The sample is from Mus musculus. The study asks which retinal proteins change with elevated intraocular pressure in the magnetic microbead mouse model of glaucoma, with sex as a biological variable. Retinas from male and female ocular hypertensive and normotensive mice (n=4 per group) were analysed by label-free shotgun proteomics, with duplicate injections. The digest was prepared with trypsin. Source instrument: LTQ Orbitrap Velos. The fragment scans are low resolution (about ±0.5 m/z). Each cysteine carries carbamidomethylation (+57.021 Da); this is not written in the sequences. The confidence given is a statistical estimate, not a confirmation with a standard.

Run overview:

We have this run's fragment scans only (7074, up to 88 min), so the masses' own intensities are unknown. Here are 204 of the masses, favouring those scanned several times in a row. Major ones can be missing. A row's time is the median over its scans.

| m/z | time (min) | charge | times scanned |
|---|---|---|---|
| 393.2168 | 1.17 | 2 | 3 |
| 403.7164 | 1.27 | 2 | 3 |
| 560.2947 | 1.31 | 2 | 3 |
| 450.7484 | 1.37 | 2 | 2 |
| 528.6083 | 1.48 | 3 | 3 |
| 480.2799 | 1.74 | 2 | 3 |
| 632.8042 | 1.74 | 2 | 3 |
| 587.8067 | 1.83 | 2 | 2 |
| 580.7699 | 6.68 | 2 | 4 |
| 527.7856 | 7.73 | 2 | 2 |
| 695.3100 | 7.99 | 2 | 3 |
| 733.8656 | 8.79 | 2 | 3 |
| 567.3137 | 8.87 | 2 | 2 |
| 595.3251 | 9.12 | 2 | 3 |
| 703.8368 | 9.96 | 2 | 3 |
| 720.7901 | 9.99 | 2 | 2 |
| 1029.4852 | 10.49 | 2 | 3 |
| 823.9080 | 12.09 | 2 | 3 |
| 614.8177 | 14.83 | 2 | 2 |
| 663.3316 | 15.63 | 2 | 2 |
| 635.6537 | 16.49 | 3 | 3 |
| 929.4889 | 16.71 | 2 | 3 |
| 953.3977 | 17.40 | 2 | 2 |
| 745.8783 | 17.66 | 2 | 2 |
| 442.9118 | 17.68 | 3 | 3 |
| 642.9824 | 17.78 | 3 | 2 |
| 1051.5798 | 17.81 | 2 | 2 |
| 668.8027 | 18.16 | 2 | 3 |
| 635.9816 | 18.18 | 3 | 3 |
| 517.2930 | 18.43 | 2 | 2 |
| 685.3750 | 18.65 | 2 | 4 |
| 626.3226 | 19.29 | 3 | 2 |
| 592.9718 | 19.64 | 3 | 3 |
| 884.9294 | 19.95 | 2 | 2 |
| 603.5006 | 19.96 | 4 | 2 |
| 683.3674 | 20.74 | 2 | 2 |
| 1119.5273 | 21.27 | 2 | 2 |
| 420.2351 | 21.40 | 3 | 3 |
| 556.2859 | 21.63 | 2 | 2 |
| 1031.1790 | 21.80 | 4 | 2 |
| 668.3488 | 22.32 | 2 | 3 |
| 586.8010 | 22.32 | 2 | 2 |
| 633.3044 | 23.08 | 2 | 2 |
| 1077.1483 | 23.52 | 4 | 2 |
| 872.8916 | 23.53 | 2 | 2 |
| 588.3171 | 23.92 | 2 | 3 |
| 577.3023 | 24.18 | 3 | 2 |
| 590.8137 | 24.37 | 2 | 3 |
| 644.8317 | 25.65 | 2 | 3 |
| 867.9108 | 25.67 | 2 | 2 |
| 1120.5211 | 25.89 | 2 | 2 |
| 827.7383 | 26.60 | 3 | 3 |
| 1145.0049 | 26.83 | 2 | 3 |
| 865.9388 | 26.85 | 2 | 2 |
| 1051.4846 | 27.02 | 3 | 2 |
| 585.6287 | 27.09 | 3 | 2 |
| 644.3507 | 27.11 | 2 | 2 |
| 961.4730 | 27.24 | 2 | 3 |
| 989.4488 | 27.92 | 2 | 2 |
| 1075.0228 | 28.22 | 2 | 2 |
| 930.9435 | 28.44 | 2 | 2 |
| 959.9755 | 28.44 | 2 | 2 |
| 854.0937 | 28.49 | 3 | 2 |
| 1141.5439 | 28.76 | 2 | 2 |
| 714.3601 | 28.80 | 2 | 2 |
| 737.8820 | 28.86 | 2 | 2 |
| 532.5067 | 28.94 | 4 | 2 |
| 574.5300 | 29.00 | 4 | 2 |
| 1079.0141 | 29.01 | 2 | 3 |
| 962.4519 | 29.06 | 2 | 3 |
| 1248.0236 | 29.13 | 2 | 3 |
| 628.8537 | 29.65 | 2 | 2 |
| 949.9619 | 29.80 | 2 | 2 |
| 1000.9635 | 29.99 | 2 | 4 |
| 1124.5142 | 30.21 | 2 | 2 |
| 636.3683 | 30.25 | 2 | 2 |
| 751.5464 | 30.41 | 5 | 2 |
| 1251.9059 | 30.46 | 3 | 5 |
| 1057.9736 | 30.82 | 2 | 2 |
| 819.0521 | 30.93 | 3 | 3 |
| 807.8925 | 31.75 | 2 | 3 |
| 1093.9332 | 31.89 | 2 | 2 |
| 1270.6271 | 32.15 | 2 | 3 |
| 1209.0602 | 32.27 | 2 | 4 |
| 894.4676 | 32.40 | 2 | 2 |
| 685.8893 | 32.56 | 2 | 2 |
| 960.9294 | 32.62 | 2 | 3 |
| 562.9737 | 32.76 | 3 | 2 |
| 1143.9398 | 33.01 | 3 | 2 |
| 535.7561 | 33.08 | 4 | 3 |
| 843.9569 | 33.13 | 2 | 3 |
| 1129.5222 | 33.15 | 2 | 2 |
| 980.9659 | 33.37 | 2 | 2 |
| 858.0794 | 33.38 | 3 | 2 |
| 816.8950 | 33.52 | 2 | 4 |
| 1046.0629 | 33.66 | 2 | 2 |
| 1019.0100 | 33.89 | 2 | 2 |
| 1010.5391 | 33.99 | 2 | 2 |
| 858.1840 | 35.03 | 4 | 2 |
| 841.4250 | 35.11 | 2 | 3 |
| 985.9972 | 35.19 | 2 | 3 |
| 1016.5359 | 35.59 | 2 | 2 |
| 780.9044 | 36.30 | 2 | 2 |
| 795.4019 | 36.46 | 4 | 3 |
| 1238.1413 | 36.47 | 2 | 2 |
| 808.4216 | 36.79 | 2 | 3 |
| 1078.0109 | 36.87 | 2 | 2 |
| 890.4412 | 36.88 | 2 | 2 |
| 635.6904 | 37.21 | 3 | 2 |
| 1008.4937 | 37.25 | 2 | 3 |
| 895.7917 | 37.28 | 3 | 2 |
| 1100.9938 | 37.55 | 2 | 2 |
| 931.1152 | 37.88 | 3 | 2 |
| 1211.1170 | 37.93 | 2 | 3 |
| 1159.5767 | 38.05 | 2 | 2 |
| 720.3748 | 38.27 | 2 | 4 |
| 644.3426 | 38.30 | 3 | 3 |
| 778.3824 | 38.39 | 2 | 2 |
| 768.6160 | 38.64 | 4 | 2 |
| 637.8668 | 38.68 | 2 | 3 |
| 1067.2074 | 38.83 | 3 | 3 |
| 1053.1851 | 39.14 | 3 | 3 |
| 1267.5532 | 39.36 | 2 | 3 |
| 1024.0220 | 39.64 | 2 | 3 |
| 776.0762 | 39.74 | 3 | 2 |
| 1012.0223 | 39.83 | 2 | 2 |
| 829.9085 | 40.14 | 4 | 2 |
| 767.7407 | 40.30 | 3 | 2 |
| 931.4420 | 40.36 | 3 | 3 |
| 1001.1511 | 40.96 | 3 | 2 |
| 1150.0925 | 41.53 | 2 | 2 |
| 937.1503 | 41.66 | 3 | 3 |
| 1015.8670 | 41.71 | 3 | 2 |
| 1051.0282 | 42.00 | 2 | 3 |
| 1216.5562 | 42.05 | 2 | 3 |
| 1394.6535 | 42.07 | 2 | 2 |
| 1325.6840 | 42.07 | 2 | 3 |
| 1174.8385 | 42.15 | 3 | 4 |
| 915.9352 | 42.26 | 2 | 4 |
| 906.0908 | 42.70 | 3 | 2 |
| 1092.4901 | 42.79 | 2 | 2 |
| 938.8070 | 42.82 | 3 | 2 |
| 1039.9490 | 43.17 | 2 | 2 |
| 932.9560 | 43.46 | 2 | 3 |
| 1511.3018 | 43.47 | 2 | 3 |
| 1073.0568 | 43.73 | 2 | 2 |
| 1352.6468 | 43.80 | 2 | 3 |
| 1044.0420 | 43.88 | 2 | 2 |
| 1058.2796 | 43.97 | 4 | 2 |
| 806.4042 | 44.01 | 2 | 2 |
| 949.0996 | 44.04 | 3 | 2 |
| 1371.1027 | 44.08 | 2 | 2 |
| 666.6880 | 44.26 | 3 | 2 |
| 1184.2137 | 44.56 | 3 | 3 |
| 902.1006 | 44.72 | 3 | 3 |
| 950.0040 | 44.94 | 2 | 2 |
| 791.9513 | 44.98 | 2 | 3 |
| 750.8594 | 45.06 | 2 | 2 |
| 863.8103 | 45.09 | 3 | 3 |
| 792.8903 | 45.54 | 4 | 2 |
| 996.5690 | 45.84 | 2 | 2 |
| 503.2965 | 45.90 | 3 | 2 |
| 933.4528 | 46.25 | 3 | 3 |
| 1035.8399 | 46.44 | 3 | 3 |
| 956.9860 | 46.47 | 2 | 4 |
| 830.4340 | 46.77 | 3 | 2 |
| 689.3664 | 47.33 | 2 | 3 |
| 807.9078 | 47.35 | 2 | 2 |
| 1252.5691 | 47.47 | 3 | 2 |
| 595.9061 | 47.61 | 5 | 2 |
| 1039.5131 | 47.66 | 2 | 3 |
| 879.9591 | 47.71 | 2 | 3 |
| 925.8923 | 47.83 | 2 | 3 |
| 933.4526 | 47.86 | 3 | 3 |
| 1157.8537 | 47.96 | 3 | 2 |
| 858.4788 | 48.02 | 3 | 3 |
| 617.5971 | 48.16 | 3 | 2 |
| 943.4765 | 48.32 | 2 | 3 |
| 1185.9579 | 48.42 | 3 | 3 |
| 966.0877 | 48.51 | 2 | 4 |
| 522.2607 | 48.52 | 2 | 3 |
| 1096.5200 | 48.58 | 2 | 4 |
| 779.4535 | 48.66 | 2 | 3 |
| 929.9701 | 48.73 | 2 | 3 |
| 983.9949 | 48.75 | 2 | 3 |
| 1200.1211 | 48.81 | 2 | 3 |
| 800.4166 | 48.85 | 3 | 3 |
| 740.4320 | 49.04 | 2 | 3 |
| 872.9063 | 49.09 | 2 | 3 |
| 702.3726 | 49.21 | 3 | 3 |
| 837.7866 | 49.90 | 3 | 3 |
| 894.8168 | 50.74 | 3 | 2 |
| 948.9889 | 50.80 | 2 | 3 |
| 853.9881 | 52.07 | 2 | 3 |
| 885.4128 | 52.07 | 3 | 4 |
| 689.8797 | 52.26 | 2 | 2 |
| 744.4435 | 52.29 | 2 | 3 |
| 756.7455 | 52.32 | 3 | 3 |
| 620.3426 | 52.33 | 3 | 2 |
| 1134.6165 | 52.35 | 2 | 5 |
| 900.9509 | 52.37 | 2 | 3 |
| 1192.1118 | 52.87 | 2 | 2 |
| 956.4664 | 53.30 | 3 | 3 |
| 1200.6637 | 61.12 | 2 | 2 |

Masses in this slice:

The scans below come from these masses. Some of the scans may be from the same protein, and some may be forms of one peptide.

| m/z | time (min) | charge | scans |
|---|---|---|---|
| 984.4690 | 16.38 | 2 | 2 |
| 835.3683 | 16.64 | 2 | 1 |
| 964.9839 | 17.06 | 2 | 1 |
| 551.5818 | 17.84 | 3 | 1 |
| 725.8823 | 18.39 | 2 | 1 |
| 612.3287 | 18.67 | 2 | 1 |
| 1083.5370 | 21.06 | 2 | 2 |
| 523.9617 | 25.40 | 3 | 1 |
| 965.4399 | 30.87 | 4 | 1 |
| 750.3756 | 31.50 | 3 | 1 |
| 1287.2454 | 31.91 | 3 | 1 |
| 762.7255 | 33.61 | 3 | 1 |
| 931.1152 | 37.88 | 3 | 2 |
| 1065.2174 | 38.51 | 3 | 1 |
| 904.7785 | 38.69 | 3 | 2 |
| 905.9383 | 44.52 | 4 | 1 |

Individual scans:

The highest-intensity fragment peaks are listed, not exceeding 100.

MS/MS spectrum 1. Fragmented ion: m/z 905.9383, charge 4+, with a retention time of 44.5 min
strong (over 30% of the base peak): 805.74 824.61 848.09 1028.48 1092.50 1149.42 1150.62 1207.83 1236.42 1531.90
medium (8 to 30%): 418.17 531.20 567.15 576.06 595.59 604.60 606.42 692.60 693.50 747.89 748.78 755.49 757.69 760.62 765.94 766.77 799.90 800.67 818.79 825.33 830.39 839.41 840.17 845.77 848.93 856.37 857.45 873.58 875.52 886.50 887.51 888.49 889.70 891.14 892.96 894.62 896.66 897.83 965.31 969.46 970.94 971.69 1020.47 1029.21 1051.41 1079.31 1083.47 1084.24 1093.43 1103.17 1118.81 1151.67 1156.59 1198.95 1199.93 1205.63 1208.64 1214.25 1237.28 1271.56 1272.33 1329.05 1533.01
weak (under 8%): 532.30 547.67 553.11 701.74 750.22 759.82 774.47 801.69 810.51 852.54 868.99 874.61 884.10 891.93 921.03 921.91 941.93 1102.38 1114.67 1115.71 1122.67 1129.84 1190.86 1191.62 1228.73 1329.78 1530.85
Proposed sequence: HTGPGILSMANAGPNTNGSQFFICTAKTEWLDGK
Assignment confidence: very likely, 90%
From: Peptidyl-prolyl cis-trans isomerase A (Ppia, P17742)
Ions assigned:
  1102.38 y19++
  1207.83 y21++
  805.74 y21+++
  1236.42 y22++
  824.61 y22+++
  1271.56 y23++
  1329.05 y24++
  1020.47 y28+++
  894.62 b9
  576.06 b12++
  604.60 b13++
  760.62 b16++
  830.39 y7-H2O
  848.09 y23+++ or y7

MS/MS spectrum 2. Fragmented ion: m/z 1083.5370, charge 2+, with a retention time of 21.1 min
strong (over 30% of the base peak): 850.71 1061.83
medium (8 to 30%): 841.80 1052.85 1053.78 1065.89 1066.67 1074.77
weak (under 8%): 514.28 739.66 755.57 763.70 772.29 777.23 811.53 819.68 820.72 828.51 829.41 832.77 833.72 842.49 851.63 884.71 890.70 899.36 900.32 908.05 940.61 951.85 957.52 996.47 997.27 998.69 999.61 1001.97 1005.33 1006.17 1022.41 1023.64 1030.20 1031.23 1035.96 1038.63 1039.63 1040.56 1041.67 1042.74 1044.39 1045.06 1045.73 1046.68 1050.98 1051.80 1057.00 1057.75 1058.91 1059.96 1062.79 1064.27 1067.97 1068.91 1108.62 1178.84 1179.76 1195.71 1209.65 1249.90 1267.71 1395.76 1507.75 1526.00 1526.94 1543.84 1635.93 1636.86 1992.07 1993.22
Proposed sequence: TYSDFGTQAHTGQLQSIRR
Assignment confidence: near certain, 99%
From: Beta-crystallin A2 (Cryba2, Q9JJV1)
Ions assigned:
  777.23 y14++
  850.71 y15++
  908.05 y16++
  772.29 b7
  1992.07 b18
  996.47 b18++
  940.61 y8-NH3
  1040.56 y9-H2O
  1041.67 y9-NH3
  841.80 y15-H2O++ or y15-NH3++
  1074.77 parent-H2O++
  1042.74 y9-NH3 iso1
  1993.22 b18 iso1

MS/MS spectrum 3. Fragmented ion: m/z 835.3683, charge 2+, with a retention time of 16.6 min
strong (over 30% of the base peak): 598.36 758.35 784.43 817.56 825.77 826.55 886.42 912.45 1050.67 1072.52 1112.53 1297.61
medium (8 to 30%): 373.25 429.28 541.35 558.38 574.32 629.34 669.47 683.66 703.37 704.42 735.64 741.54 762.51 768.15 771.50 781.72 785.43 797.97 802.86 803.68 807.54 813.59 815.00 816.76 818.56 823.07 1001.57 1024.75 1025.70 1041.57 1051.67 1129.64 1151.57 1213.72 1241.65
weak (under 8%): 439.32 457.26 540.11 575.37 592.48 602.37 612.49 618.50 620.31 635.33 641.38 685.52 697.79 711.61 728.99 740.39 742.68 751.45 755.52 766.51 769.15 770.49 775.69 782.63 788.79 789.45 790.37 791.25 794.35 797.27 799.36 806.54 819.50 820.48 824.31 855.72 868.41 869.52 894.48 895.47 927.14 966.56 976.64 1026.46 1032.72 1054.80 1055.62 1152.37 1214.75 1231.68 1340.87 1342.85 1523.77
Proposed sequence: SNQVEAEGADAGPAPEAG
Assignment confidence: near certain, 99%
From: Peripherin-2 (Prph2, P15499)
Ions assigned:
  373.25 y4
  541.35 y6
  598.36 y7
  669.47 y8
  784.43 y9
  912.45 y11
  1041.57 y12
  1112.53 y13
  1241.65 y14
  429.28 b4
  558.38 b5
  629.34 b6
  758.35 b7
  886.42 b9
  1001.57 b10
  1072.52 b11
  1129.64 b12
  1297.61 b14
  1523.77 b16
  894.48 y11-H2O
  740.39 b7-H2O
  868.41 b9-H2O
  869.52 b9-NH3
  785.43 y9 iso1

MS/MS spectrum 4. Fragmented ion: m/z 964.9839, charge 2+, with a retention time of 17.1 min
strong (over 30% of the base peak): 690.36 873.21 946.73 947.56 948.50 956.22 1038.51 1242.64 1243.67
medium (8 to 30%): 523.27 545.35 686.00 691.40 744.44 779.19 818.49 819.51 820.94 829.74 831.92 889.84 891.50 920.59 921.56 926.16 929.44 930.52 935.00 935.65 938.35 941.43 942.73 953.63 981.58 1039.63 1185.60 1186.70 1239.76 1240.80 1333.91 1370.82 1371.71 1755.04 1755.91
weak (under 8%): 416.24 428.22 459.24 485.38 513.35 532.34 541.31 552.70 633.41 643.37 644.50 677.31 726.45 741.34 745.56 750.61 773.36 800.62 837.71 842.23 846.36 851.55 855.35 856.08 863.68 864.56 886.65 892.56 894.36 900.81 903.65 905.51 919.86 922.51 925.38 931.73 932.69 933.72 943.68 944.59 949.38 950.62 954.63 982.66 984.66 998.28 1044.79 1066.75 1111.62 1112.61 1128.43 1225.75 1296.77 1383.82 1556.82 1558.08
Proposed sequence: ALSTGEKGFGYKGSSFHR
Assignment confidence: near certain, 99%
From: Peptidyl-prolyl cis-trans isomerase A (Ppia, P17742)
Ions assigned:
  459.24 y3
  633.41 y5
  690.36 y6
  818.49 y7
  981.58 y8
  1038.51 y9
  1185.60 y10
  1242.64 y11
  1370.82 y12
  686.00 y12++
  750.61 y13++
  1556.82 y14
  779.19 y14++
  829.74 y15++
  873.21 y16++
  929.44 y17++
  744.44 b8
  891.50 b9
  1111.62 b11
  1239.76 b12
  1296.77 b13
  1383.82 b14
  1755.04 b17
  541.31 b6-H2O
  726.45 b8-H2O
  920.59 y17-H2O++ or a10
  956.22 parent-H2O++
  691.40 y6 iso1
  745.56 b8 iso1
  819.51 y7 iso1
  892.56 b9 iso1
  982.66 y8 iso1
  1039.63 y9 iso1
  1186.70 y10 iso1
  1240.80 b12 iso1
  1243.67 y11 iso1
  1371.71 y12 iso1
  1755.91 b17 iso1

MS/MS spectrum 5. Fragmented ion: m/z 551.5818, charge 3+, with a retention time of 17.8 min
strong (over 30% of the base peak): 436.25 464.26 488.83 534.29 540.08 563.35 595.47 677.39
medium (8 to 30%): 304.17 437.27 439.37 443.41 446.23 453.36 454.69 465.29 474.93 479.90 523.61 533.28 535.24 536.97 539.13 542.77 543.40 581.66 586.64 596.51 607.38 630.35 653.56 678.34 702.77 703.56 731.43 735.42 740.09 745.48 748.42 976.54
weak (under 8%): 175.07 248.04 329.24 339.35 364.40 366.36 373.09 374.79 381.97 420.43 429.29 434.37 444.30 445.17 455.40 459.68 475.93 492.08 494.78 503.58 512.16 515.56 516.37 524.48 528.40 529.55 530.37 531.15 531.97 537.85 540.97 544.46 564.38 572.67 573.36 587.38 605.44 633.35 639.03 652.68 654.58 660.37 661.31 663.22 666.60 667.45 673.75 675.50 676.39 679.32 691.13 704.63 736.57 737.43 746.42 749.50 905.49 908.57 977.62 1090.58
Proposed sequence: CRLLSDCANVCER
Assignment confidence: near certain, 99%
From: Beta-crystallin A2 (Cryba2, Q9JJV1)
Ions assigned:
  304.17 y2
  464.26 y3
  563.35 y4
  677.39 y5
  748.42 y6
  374.79 y6++
  908.57 y7
  454.69 y7++
  543.40 b4
  630.35 b5
  745.48 b6
  905.49 b7
  453.36 b7++
  976.54 b8
  488.83 b8++
  1090.58 b9
  595.47 b10++
  675.50 b11++
  740.09 b12++
  479.90 b8-H2O++
  536.97 b9-H2O++
  465.29 y3 iso1
  544.46 b4 iso1
  564.38 y4 iso1
  678.34 y5 iso1
  746.42 b6 iso1
  749.50 y6 iso1
  977.62 b8 iso1

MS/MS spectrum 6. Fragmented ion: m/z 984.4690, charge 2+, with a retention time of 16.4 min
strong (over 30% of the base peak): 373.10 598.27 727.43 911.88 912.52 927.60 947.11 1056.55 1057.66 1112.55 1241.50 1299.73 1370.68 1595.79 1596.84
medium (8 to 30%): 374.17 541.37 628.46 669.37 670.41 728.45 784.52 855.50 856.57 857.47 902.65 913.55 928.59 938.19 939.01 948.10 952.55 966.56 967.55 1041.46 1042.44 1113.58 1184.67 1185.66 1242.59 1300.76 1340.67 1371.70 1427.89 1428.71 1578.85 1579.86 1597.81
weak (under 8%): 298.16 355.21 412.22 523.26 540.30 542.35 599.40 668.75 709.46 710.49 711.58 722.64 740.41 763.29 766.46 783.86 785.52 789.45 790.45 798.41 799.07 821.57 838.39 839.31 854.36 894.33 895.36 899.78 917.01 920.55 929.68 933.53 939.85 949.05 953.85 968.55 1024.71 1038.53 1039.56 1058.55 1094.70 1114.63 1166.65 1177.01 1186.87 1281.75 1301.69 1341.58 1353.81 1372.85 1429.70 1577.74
Against scan 3, the neutral mass is about 298.20 Da heavier. Shared peaks include that scan's y6, y7, y8, y9, y11, y12, y13 and y14. Shifted by that mass: that scan's b4 to 727.43 (b7 here), b5 to 856.57 (b8 here), b6 to 927.60 (b9 here), b7 to 1056.55 (b10 here), b9 to 1184.67 (b12 here).
Proposed sequence: LGKSNQVEAEGADAGPAPEAG
Assignment confidence: near certain, 99%
From: Peripherin-2 (Prph2, P15499)
Ions assigned:
  373.10 y4
  541.37 y6
  598.27 y7
  669.37 y8
  784.52 y9
  855.50 y10
  912.52 y11
  1041.46 y12
  1112.55 y13
  1241.50 y14
  1340.67 y15
  628.46 b6
  727.43 b7
  856.57 b8
  927.60 b9
  1056.55 b10
  1184.67 b12
  1299.73 b13
  1370.68 b14
  1427.89 b15
  1595.79 b17
  947.11 b20++
  355.21 y4-H2O
  523.26 y6-H2O
  766.46 y9-H2O
  894.33 y11-H2O
  709.46 b7-H2O
  1038.53 b10-H2O
  1166.65 b12-H2O
  1281.75 b13-H2O
  1353.81 b14-NH3
  1577.74 b17-H2O
  1578.85 b17-NH3
  374.17 y4 iso1
  542.35 y6 iso1
  599.40 y7 iso1
  670.41 y8 iso1
  728.45 b7 iso1
  785.52 y9 iso1
  857.47 b8 iso1
  913.55 y11 iso1
  928.59 b9 iso1
  1042.44 y12 iso1
  1057.66 b10 iso1
  1185.66 b12 iso1
  1242.59 y14 iso1
  1300.76 b13 iso1
  1341.58 y15 iso1
  1371.70 b14 iso1
  1428.71 b15 iso1
  1579.86 b17-NH3 iso1
  1596.84 b17 iso1

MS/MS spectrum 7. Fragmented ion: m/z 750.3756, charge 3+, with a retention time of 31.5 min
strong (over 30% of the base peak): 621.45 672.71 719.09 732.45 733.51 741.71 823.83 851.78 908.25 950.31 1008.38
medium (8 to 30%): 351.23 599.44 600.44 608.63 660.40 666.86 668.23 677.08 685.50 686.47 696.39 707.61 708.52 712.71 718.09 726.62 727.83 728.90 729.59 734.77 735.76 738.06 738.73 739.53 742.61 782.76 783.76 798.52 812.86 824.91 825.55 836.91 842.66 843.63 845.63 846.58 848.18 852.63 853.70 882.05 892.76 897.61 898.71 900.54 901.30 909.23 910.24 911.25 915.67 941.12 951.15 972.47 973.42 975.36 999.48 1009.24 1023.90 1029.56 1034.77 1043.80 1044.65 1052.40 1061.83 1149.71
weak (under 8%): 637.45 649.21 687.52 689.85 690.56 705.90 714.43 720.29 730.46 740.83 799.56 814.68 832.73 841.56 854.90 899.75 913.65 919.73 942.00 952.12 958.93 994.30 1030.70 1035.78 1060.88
Proposed sequence: YAAELHLVHWNTKYGDFGK
Assignment confidence: near certain, 99%
From: Carbonic anhydrase 2 (Ca2, P00920)
Ions assigned:
  351.23 y3
  686.47 y6
  1029.56 y9
  608.63 y10++
  677.08 y11++
  726.62 y12++
  851.78 y14++
  908.25 y15++
  972.47 y16++
  1008.38 y17++
  672.71 y17+++
  1043.80 y18++
  798.52 b7
  897.61 b8
  892.76 b15++
  950.31 b16++
  782.76 b13++ or y13++
  687.52 y6 iso1
  799.56 b7 iso1
  898.71 b8 iso1
  1030.70 y9 iso1

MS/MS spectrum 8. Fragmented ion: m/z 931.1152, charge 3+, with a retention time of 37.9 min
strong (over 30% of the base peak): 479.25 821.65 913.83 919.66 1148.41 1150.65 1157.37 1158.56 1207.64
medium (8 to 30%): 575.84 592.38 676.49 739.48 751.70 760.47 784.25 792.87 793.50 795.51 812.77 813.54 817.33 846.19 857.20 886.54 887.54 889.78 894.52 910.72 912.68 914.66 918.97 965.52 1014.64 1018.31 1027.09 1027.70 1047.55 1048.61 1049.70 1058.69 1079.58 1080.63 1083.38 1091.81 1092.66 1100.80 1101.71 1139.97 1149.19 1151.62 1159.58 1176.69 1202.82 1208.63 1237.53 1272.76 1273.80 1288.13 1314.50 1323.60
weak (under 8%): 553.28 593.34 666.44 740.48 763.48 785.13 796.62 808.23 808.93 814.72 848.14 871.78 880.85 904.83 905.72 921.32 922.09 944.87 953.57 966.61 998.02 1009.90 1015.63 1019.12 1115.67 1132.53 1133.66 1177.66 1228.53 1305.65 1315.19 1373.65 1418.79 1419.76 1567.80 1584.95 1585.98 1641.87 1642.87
Against scan 1, this peptide measures about 829.40 Da lighter. Recurring here: that scan's b9, b12++ and b16++. Moved by the same mass, divided by the ion's charge: that scan's y21++ to 792.87 (y14++ here), y22++ to 821.65 (y15++ here), y23++ to 857.20 (y16++ here).
Proposed sequence: HTGPGILSMANAGPNTNGSQFFICTAK
Assignment confidence: near certain, 99%
From: Peptidyl-prolyl cis-trans isomerase A (Ppia, P17742)
Ions assigned:
  479.25 y4
  592.38 y5
  739.48 y6
  886.54 y7
  1014.64 y8
  1158.56 y10
  1272.76 y11
  1373.65 y12
  792.87 y14++
  1641.87 y15
  821.65 y15++
  857.20 y16++
  913.83 y17++
  1058.69 y20++
  676.49 b7
  763.48 b8
  894.52 b9
  965.52 b10
  1079.58 b11
  1150.65 b12
  575.84 b12++
  1207.64 b13
  1418.79 b15
  760.47 b16++
  817.33 b17++
  846.19 b18++
  889.78 b19++
  953.57 b20++
  1027.09 b21++
  1100.80 b22++
  1157.37 b23++
  1567.80 y14-NH3
  1132.53 b12-H2O
  1133.66 b12-NH3
  593.34 y5 iso1
  740.48 y6 iso1
  887.54 y7 iso1
  966.61 b10 iso1
  1015.63 y8 iso1
  1080.63 b11 iso1
  1151.62 b12 iso1
  1159.58 y10 iso1
  1208.63 b13 iso1
  1273.80 y11 iso1
  1419.76 b15 iso1
  1642.87 y15 iso1

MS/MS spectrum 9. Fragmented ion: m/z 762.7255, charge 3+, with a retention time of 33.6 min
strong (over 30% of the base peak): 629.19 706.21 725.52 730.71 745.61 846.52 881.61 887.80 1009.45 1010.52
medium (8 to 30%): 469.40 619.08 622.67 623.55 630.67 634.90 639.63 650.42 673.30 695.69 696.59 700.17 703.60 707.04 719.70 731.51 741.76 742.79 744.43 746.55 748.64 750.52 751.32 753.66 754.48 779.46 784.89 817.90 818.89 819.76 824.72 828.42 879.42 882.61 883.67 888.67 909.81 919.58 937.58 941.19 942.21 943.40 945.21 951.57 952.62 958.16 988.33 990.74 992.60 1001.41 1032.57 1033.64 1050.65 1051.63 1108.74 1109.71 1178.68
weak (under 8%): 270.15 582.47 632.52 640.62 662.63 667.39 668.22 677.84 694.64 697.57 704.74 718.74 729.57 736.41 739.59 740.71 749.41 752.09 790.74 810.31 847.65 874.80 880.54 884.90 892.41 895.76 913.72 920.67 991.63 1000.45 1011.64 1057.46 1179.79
Proposed sequence: (ac)-AGVDQHEGTIKVQGQNLFFR
Assignment confidence: near certain, 99%
From: Putative protein-lysine deacylase ABHD14B (Abhd14b, E9QN99)
Ions assigned:
  469.40 y3
  582.47 y4
  696.59 y5
  824.72 y6
  881.61 y7
  1108.74 y9
  619.08 y10++
  887.80 y15++
  951.57 y16++
  706.21 y18+++
  725.52 y19+++
  270.15 b3
  650.42 b6
  779.46 b7
  937.58 b9
  1050.65 b10
  1178.68 b11
  639.63 b12++
  703.60 b13++
  909.81 b17++
  992.60 y8-NH3
  745.61 y13-H2O++
  919.58 b9-H2O
  1009.45 y8 or y17++
  697.57 y5 iso1
  882.61 y7 iso1
  1051.63 b10 iso1
  1109.71 y9 iso1
  1179.79 b11 iso1

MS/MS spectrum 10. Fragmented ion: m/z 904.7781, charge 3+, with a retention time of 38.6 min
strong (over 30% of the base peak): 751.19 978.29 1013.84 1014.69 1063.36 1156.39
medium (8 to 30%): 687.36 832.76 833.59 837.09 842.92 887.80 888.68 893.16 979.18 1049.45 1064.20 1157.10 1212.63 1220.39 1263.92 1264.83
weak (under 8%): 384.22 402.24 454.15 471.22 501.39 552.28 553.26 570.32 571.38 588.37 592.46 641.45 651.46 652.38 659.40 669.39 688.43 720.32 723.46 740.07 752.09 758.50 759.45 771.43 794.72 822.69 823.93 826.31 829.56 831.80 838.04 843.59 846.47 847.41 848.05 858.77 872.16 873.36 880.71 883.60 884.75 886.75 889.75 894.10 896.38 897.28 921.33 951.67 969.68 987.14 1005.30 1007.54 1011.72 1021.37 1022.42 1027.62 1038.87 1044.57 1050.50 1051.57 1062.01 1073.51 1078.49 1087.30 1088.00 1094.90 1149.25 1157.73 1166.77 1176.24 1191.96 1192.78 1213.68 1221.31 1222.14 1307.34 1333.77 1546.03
Proposed sequence: VSSGAWVAYQYPGYRGYQYVLER
Assignment confidence: near certain, 99%
From: Beta-crystallin A2 (Cryba2, Q9JJV1)
Ions assigned:
  1027.62 y8
  751.19 y12++
  832.76 y13++
  978.29 y15++
  1013.84 y16++
  1063.36 y17++
  1156.39 y18++
  1220.39 y20++
  1263.92 y21++
  842.92 y21+++
  1307.34 y22++
  402.24 b5
  588.37 b6
  687.36 b7
  758.50 b8
  921.33 b9
  1049.45 b10
  1212.63 b11
  384.22 b5-H2O
  570.32 b6-H2O
  669.39 b7-H2O
  887.80 y14-H2O++ or y14-NH3++
  571.38 b6-H2O iso1
  688.43 b7 iso1
  759.45 b8 iso1
  1050.50 b10 iso1
  1213.68 b11 iso1

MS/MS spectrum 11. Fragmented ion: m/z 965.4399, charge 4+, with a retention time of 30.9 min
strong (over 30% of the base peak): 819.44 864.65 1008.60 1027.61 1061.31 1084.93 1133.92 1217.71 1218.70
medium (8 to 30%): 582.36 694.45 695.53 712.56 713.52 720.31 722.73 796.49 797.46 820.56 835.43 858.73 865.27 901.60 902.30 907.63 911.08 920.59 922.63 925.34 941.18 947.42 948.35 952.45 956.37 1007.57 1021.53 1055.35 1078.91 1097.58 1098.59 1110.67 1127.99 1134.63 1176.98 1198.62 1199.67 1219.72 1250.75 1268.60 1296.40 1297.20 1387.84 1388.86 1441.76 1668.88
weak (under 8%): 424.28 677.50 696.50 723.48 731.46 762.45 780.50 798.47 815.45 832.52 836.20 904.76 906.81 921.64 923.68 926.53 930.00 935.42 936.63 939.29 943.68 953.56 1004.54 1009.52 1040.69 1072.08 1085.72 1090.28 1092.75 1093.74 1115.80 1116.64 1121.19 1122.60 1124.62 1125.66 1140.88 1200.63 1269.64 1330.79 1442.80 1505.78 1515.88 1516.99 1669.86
Proposed sequence: MSLEFATGDSTQPNGGLSHTGTPKPPGVQMDQPCCR
Assignment confidence: near certain, 99%
From: Endophilin-A1 (Sh3gl2, Q62420)
Ions assigned:
  720.31 y5
  722.73 y12++
  864.65 y24+++
  1027.61 y29+++
  1061.31 y30+++
  1084.93 y31+++
  780.50 b7
  952.45 b9
  1268.60 b12
  922.63 b28+++
  819.44 b8-H2O
  1007.57 b20-H2O++
  835.43 y6 or y14++
  1133.92 y20++ or y32+++
  1296.40 y24++ or b26-H2O++
  820.56 b8-H2O iso1
  953.56 b9 iso1
  1269.64 b12 iso1

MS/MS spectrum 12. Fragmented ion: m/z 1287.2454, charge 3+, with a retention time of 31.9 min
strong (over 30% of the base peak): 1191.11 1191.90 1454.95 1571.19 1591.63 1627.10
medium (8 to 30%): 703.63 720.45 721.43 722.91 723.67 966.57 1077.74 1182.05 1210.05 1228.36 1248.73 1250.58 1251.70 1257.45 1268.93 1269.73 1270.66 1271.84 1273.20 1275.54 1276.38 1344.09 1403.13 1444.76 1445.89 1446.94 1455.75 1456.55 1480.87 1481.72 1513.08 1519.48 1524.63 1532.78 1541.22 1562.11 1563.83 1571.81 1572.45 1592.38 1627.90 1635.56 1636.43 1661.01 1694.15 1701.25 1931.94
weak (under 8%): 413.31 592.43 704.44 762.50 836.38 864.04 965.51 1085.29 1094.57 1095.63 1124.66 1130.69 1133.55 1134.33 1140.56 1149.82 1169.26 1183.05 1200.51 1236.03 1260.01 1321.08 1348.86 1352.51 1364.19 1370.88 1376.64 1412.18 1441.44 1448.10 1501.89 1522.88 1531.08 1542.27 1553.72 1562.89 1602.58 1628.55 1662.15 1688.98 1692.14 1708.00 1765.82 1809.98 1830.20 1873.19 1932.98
Proposed sequence: MSLEFATGDSTQPN(deam)GGLSHTGTPKPPGVQMDQPCCR
Assignment confidence: toss-up, 50%
Could also be: MSLEFATGDSTQ(deam)PNGGLSHTGTPKPPGVQMDQPCCR [long shot, 10%]; MSLEFATGDSTQPNGGLSHTGTPKPPGVQMDQ(deam)PCCR [long shot, 10%]; MSLEFATGDSTQPNGGLSHTGTPKPPGVQ(deam)MDQPCCR [long shot, 10%]
Too few site-determining ions to place the modification firmly.
From: Endophilin-A1 (Sh3gl2, Q62420)
Ions assigned (first sequence):
  592.43 y4
  720.45 y5
  1094.57 y8
  1250.58 y10
  1444.76 y12
  722.91 y12++
  1133.55 y20++
  1454.95 y27++
  1591.63 y30++
  1627.10 y31++
  1140.56 b11
  1480.87 b14
  1708.00 b17
  1931.94 b19
  1257.45 b25++
  1571.19 b31++
  1809.98 y16-H2O
  1124.66 y20-H2O++
  762.50 b7-H2O
  1562.11 b31-H2O++
  966.57 y7 or b19++
  721.43 y5 iso1
  1251.70 y10 iso1
  1445.89 y12 iso1
  1481.72 b14 iso1
  1932.98 b19 iso1

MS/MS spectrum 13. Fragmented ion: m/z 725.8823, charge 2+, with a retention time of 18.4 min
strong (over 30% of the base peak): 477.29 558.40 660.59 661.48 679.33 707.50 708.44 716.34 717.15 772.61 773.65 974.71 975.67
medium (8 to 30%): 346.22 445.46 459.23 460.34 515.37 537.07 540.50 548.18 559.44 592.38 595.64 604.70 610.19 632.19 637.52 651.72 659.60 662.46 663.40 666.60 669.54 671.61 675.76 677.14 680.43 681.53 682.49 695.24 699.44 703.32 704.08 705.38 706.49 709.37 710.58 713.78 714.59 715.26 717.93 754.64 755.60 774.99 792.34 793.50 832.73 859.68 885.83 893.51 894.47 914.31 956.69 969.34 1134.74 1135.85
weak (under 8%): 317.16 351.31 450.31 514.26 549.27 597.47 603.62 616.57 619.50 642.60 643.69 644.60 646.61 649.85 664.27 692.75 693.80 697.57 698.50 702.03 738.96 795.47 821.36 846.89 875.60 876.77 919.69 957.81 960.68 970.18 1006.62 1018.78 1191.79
Proposed sequence: TSKKITISDCGQL
Assignment confidence: near certain, 99%
From: Peptidyl-prolyl cis-trans isomerase A (Ppia, P17742)
Ions assigned:
  477.29 y4
  592.38 y5
  679.33 y6
  792.34 y7
  893.51 y8
  1006.62 y9
  632.19 y11++
  445.46 b4
  558.40 b5
  659.60 b6
  772.61 b7
  859.68 b8
  974.71 b9
  1191.79 b11
  660.59 b12++
  459.23 y4-H2O
  460.34 y4-NH3
  875.60 y8-H2O
  540.50 b5-H2O
  642.60 b6-NH3
  754.64 b7-H2O
  956.69 b9-H2O
  1134.74 y10 or b10
  717.15 parent-H2O++
  559.44 b5 iso1
  680.43 y6 iso1
  773.65 b7 iso1
  793.50 y7 iso1
  894.47 y8 iso1
  957.81 b9-H2O iso1
  975.67 b9 iso1

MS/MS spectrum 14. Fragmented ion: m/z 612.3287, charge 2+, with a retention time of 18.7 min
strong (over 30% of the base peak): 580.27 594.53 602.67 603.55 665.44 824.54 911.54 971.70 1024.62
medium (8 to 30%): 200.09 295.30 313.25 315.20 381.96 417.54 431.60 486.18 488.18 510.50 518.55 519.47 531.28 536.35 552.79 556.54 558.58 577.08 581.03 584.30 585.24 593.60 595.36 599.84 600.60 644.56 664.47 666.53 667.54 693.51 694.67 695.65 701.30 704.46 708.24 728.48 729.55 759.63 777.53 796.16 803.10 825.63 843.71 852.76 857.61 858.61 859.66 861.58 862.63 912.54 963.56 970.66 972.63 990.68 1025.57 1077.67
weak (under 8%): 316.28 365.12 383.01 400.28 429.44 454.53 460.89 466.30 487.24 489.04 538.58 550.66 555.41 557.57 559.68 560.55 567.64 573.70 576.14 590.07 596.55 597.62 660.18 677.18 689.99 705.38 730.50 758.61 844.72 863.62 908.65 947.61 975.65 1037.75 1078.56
Proposed sequence: AKLSMINTMSK
Assignment confidence: near certain, 99%
From: Endophilin-A1 (Sh3gl2, Q62420)
Ions assigned:
  365.12 y3
  466.30 y4
  580.27 y5
  693.51 y6
  824.54 y7
  911.54 y8
  1024.62 y9
  577.08 y10++
  200.09 b2
  313.25 b3
  400.28 b4
  531.28 b5
  644.56 b6
  758.61 b7
  990.68 b9
  1077.67 b10
  295.30 b3-H2O
  603.55 parent-H2O++
  694.67 y6 iso1
  825.63 y7 iso1
  912.54 y8 iso1
  1025.57 y9 iso1
  1078.56 b10 iso1

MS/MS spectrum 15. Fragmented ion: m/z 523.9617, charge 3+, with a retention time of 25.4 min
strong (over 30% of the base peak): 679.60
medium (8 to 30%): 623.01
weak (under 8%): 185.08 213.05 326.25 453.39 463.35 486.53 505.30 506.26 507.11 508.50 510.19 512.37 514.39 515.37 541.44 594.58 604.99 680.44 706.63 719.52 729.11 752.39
Proposed sequence: IVSEKPTTQARSPR
Assignment confidence: very likely, 90%
From: Coiled-coil domain-containing protein 9B (Ccdc9b, A3KGF9)
Ions assigned:
  679.60 y12++
  453.39 y12+++
  729.11 y13++
  213.05 b2
  185.08 a2

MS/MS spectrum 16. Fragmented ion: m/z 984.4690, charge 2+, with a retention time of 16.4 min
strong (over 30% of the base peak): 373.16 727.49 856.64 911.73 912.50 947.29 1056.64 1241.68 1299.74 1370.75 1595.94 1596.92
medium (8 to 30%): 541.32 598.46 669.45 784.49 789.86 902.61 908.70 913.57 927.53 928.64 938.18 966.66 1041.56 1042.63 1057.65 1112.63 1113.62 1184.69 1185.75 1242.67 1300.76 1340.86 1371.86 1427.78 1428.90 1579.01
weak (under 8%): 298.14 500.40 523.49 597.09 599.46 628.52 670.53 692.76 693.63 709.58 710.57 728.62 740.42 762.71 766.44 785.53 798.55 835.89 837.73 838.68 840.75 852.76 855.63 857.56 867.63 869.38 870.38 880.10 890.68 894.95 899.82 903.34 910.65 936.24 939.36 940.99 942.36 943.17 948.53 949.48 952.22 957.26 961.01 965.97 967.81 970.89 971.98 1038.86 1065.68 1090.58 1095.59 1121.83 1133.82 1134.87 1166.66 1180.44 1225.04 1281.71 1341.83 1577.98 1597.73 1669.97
Same precursor as scan 6 and at about the same time. The peaks in common include scan 6's y8, y9, y10, y11, y12, y13, y14 and y15.
Proposed sequence: LGKSNQVEAEGADAGPAPEAG
Assignment confidence: near certain, 99%
From: Peripherin-2 (Prph2, P15499)
Ions assigned:
  373.16 y4
  541.32 y6
  598.46 y7
  669.45 y8
  784.49 y9
  855.63 y10
  912.50 y11
  1041.56 y12
  1112.63 y13
  1241.68 y14
  1340.86 y15
  1669.97 y18
  500.40 b5
  628.52 b6
  727.49 b7
  856.64 b8
  927.53 b9
  1056.64 b10
  1184.69 b12
  1299.74 b13
  1370.75 b14
  1427.78 b15
  1595.94 b17
  911.73 b19++
  947.29 b20++
  766.44 y9-H2O
  709.58 b7-H2O
  710.57 b7-NH3
  910.65 b9-NH3
  1166.66 b12-H2O
  1281.71 b13-H2O
  1577.98 b17-H2O
  938.18 b20-H2O++
  599.46 y7 iso1
  670.53 y8 iso1
  728.62 b7 iso1
  785.53 y9 iso1
  857.56 b8 iso1
  913.57 y11 iso1
  928.64 b9 iso1
  1042.63 y12 iso1
  1057.65 b10 iso1
  1185.75 b12 iso1
  1242.67 y14 iso1
  1300.76 b13 iso1
  1341.83 y15 iso1
  1371.86 b14 iso1
  1428.90 b15 iso1
  1596.92 b17 iso1

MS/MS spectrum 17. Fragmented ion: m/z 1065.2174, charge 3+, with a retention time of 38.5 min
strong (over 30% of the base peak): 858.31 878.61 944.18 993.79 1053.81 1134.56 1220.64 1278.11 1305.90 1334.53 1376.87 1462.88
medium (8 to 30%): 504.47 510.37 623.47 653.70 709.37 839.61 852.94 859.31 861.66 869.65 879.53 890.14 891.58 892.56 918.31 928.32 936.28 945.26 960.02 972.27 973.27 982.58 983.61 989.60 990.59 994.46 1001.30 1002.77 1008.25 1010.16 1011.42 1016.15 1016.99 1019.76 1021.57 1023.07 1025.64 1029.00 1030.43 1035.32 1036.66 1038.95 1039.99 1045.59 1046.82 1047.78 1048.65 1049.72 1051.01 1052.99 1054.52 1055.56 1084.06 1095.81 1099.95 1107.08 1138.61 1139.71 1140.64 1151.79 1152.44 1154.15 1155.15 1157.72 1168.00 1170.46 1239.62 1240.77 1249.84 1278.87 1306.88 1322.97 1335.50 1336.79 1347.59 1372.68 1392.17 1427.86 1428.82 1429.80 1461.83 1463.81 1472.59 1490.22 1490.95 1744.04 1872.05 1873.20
Proposed sequence: QSPVDIDTATAQHDPALQPLLISYDKAASK
Assignment confidence: near certain, 99%
From: Carbonic anhydrase 2 (Ca2, P00920)
Ions assigned:
  504.47 y5
  869.65 y8
  982.58 y9
  1095.81 y10
  1305.90 y12
  653.70 y12++
  858.31 y16++
  1084.06 y20++
  1134.56 y21++
  1220.64 y23++
  1278.11 y24++
  1334.53 y25++
  890.14 y25+++
  1392.17 y26++
  1490.22 y28++
  993.79 b19++
  510.37 b5-NH3
  623.47 b6-NH3
  1461.83 b14-H2O
  1336.79 b25-H2O++ or a13
  983.61 y9 iso1
  1306.88 y12 iso1

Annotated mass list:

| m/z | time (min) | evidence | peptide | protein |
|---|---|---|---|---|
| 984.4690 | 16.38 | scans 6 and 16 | LGKSNQVEAEGADAGPAPEAG | Prph2 |
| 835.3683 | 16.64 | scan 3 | SNQVEAEGADAGPAPEAG | Prph2 |
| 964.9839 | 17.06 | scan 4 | ALSTGEKGFGYKGSSFHR | Ppia |
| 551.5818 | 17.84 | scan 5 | CRLLSDCANVCER | Cryba2 |
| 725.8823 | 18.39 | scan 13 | TSKKITISDCGQL | Ppia |
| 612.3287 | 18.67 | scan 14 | AKLSMINTMSK | Sh3gl2 |
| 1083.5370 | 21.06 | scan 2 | TYSDFGTQAHTGQLQSIRR | Cryba2 |
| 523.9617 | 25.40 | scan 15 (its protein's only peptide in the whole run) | IVSEKPTTQARSPR | Ccdc9b (rests on one peptide) |
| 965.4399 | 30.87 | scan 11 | MSLEFATGDSTQPNGGLSHTGTPKPPGVQMDQPCCR | Sh3gl2 |
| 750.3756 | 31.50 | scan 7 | YAAELHLVHWNTKYGDFGK | Ca2 |
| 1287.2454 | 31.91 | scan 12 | MSLEFATGDSTQPN(deam)GGLSHTGTPKPPGVQMDQPCCR (site uncertain) | Sh3gl2 |
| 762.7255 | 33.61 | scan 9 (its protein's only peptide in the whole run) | (ac)-AGVDQHEGTIKVQGQNLFFR | Abhd14b (rests on one peptide) |
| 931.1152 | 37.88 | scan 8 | HTGPGILSMANAGPNTNGSQFFICTAK | Ppia |
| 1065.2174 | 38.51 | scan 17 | QSPVDIDTATAQHDPALQPLLISYDKAASK | Ca2 |
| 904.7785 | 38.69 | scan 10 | VSSGAWVAYQYPGYRGYQYVLER | Cryba2 |
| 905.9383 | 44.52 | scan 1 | HTGPGILSMANAGPNTNGSQFFICTAKTEWLDGK | Ppia |

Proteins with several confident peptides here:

- Scans 1, 4, 8 and 13: 4 peptides of Peptidyl-prolyl cis-trans isomerase A (Ppia, P17742). These scans cover residues 38-55, 92-125 and 152-164 of its 164 residues.
- Scans 2, 5 and 10: 3 peptides of Beta-crystallin A2 (Cryba2, Q9JJV1). These scans cover residues 27-39, 145-167 and 176-194 of its 197 residues.
- Scans 3, 6 and 16: 2 peptides of Peripherin-2 (Prph2, P15499). These scans cover residues 326-346 of its 346 residues.
- Scans 7 and 17: 2 peptides of Carbonic anhydrase 2 (Ca2, P00920). These scans cover residues 28-57 and 114-132 of its 260 residues.
- Scans 11, 12 and 14: 2 peptides of Endophilin-A1 (Sh3gl2, Q62420). These scans cover residues 66-76 and 261-296 of its 352 residues.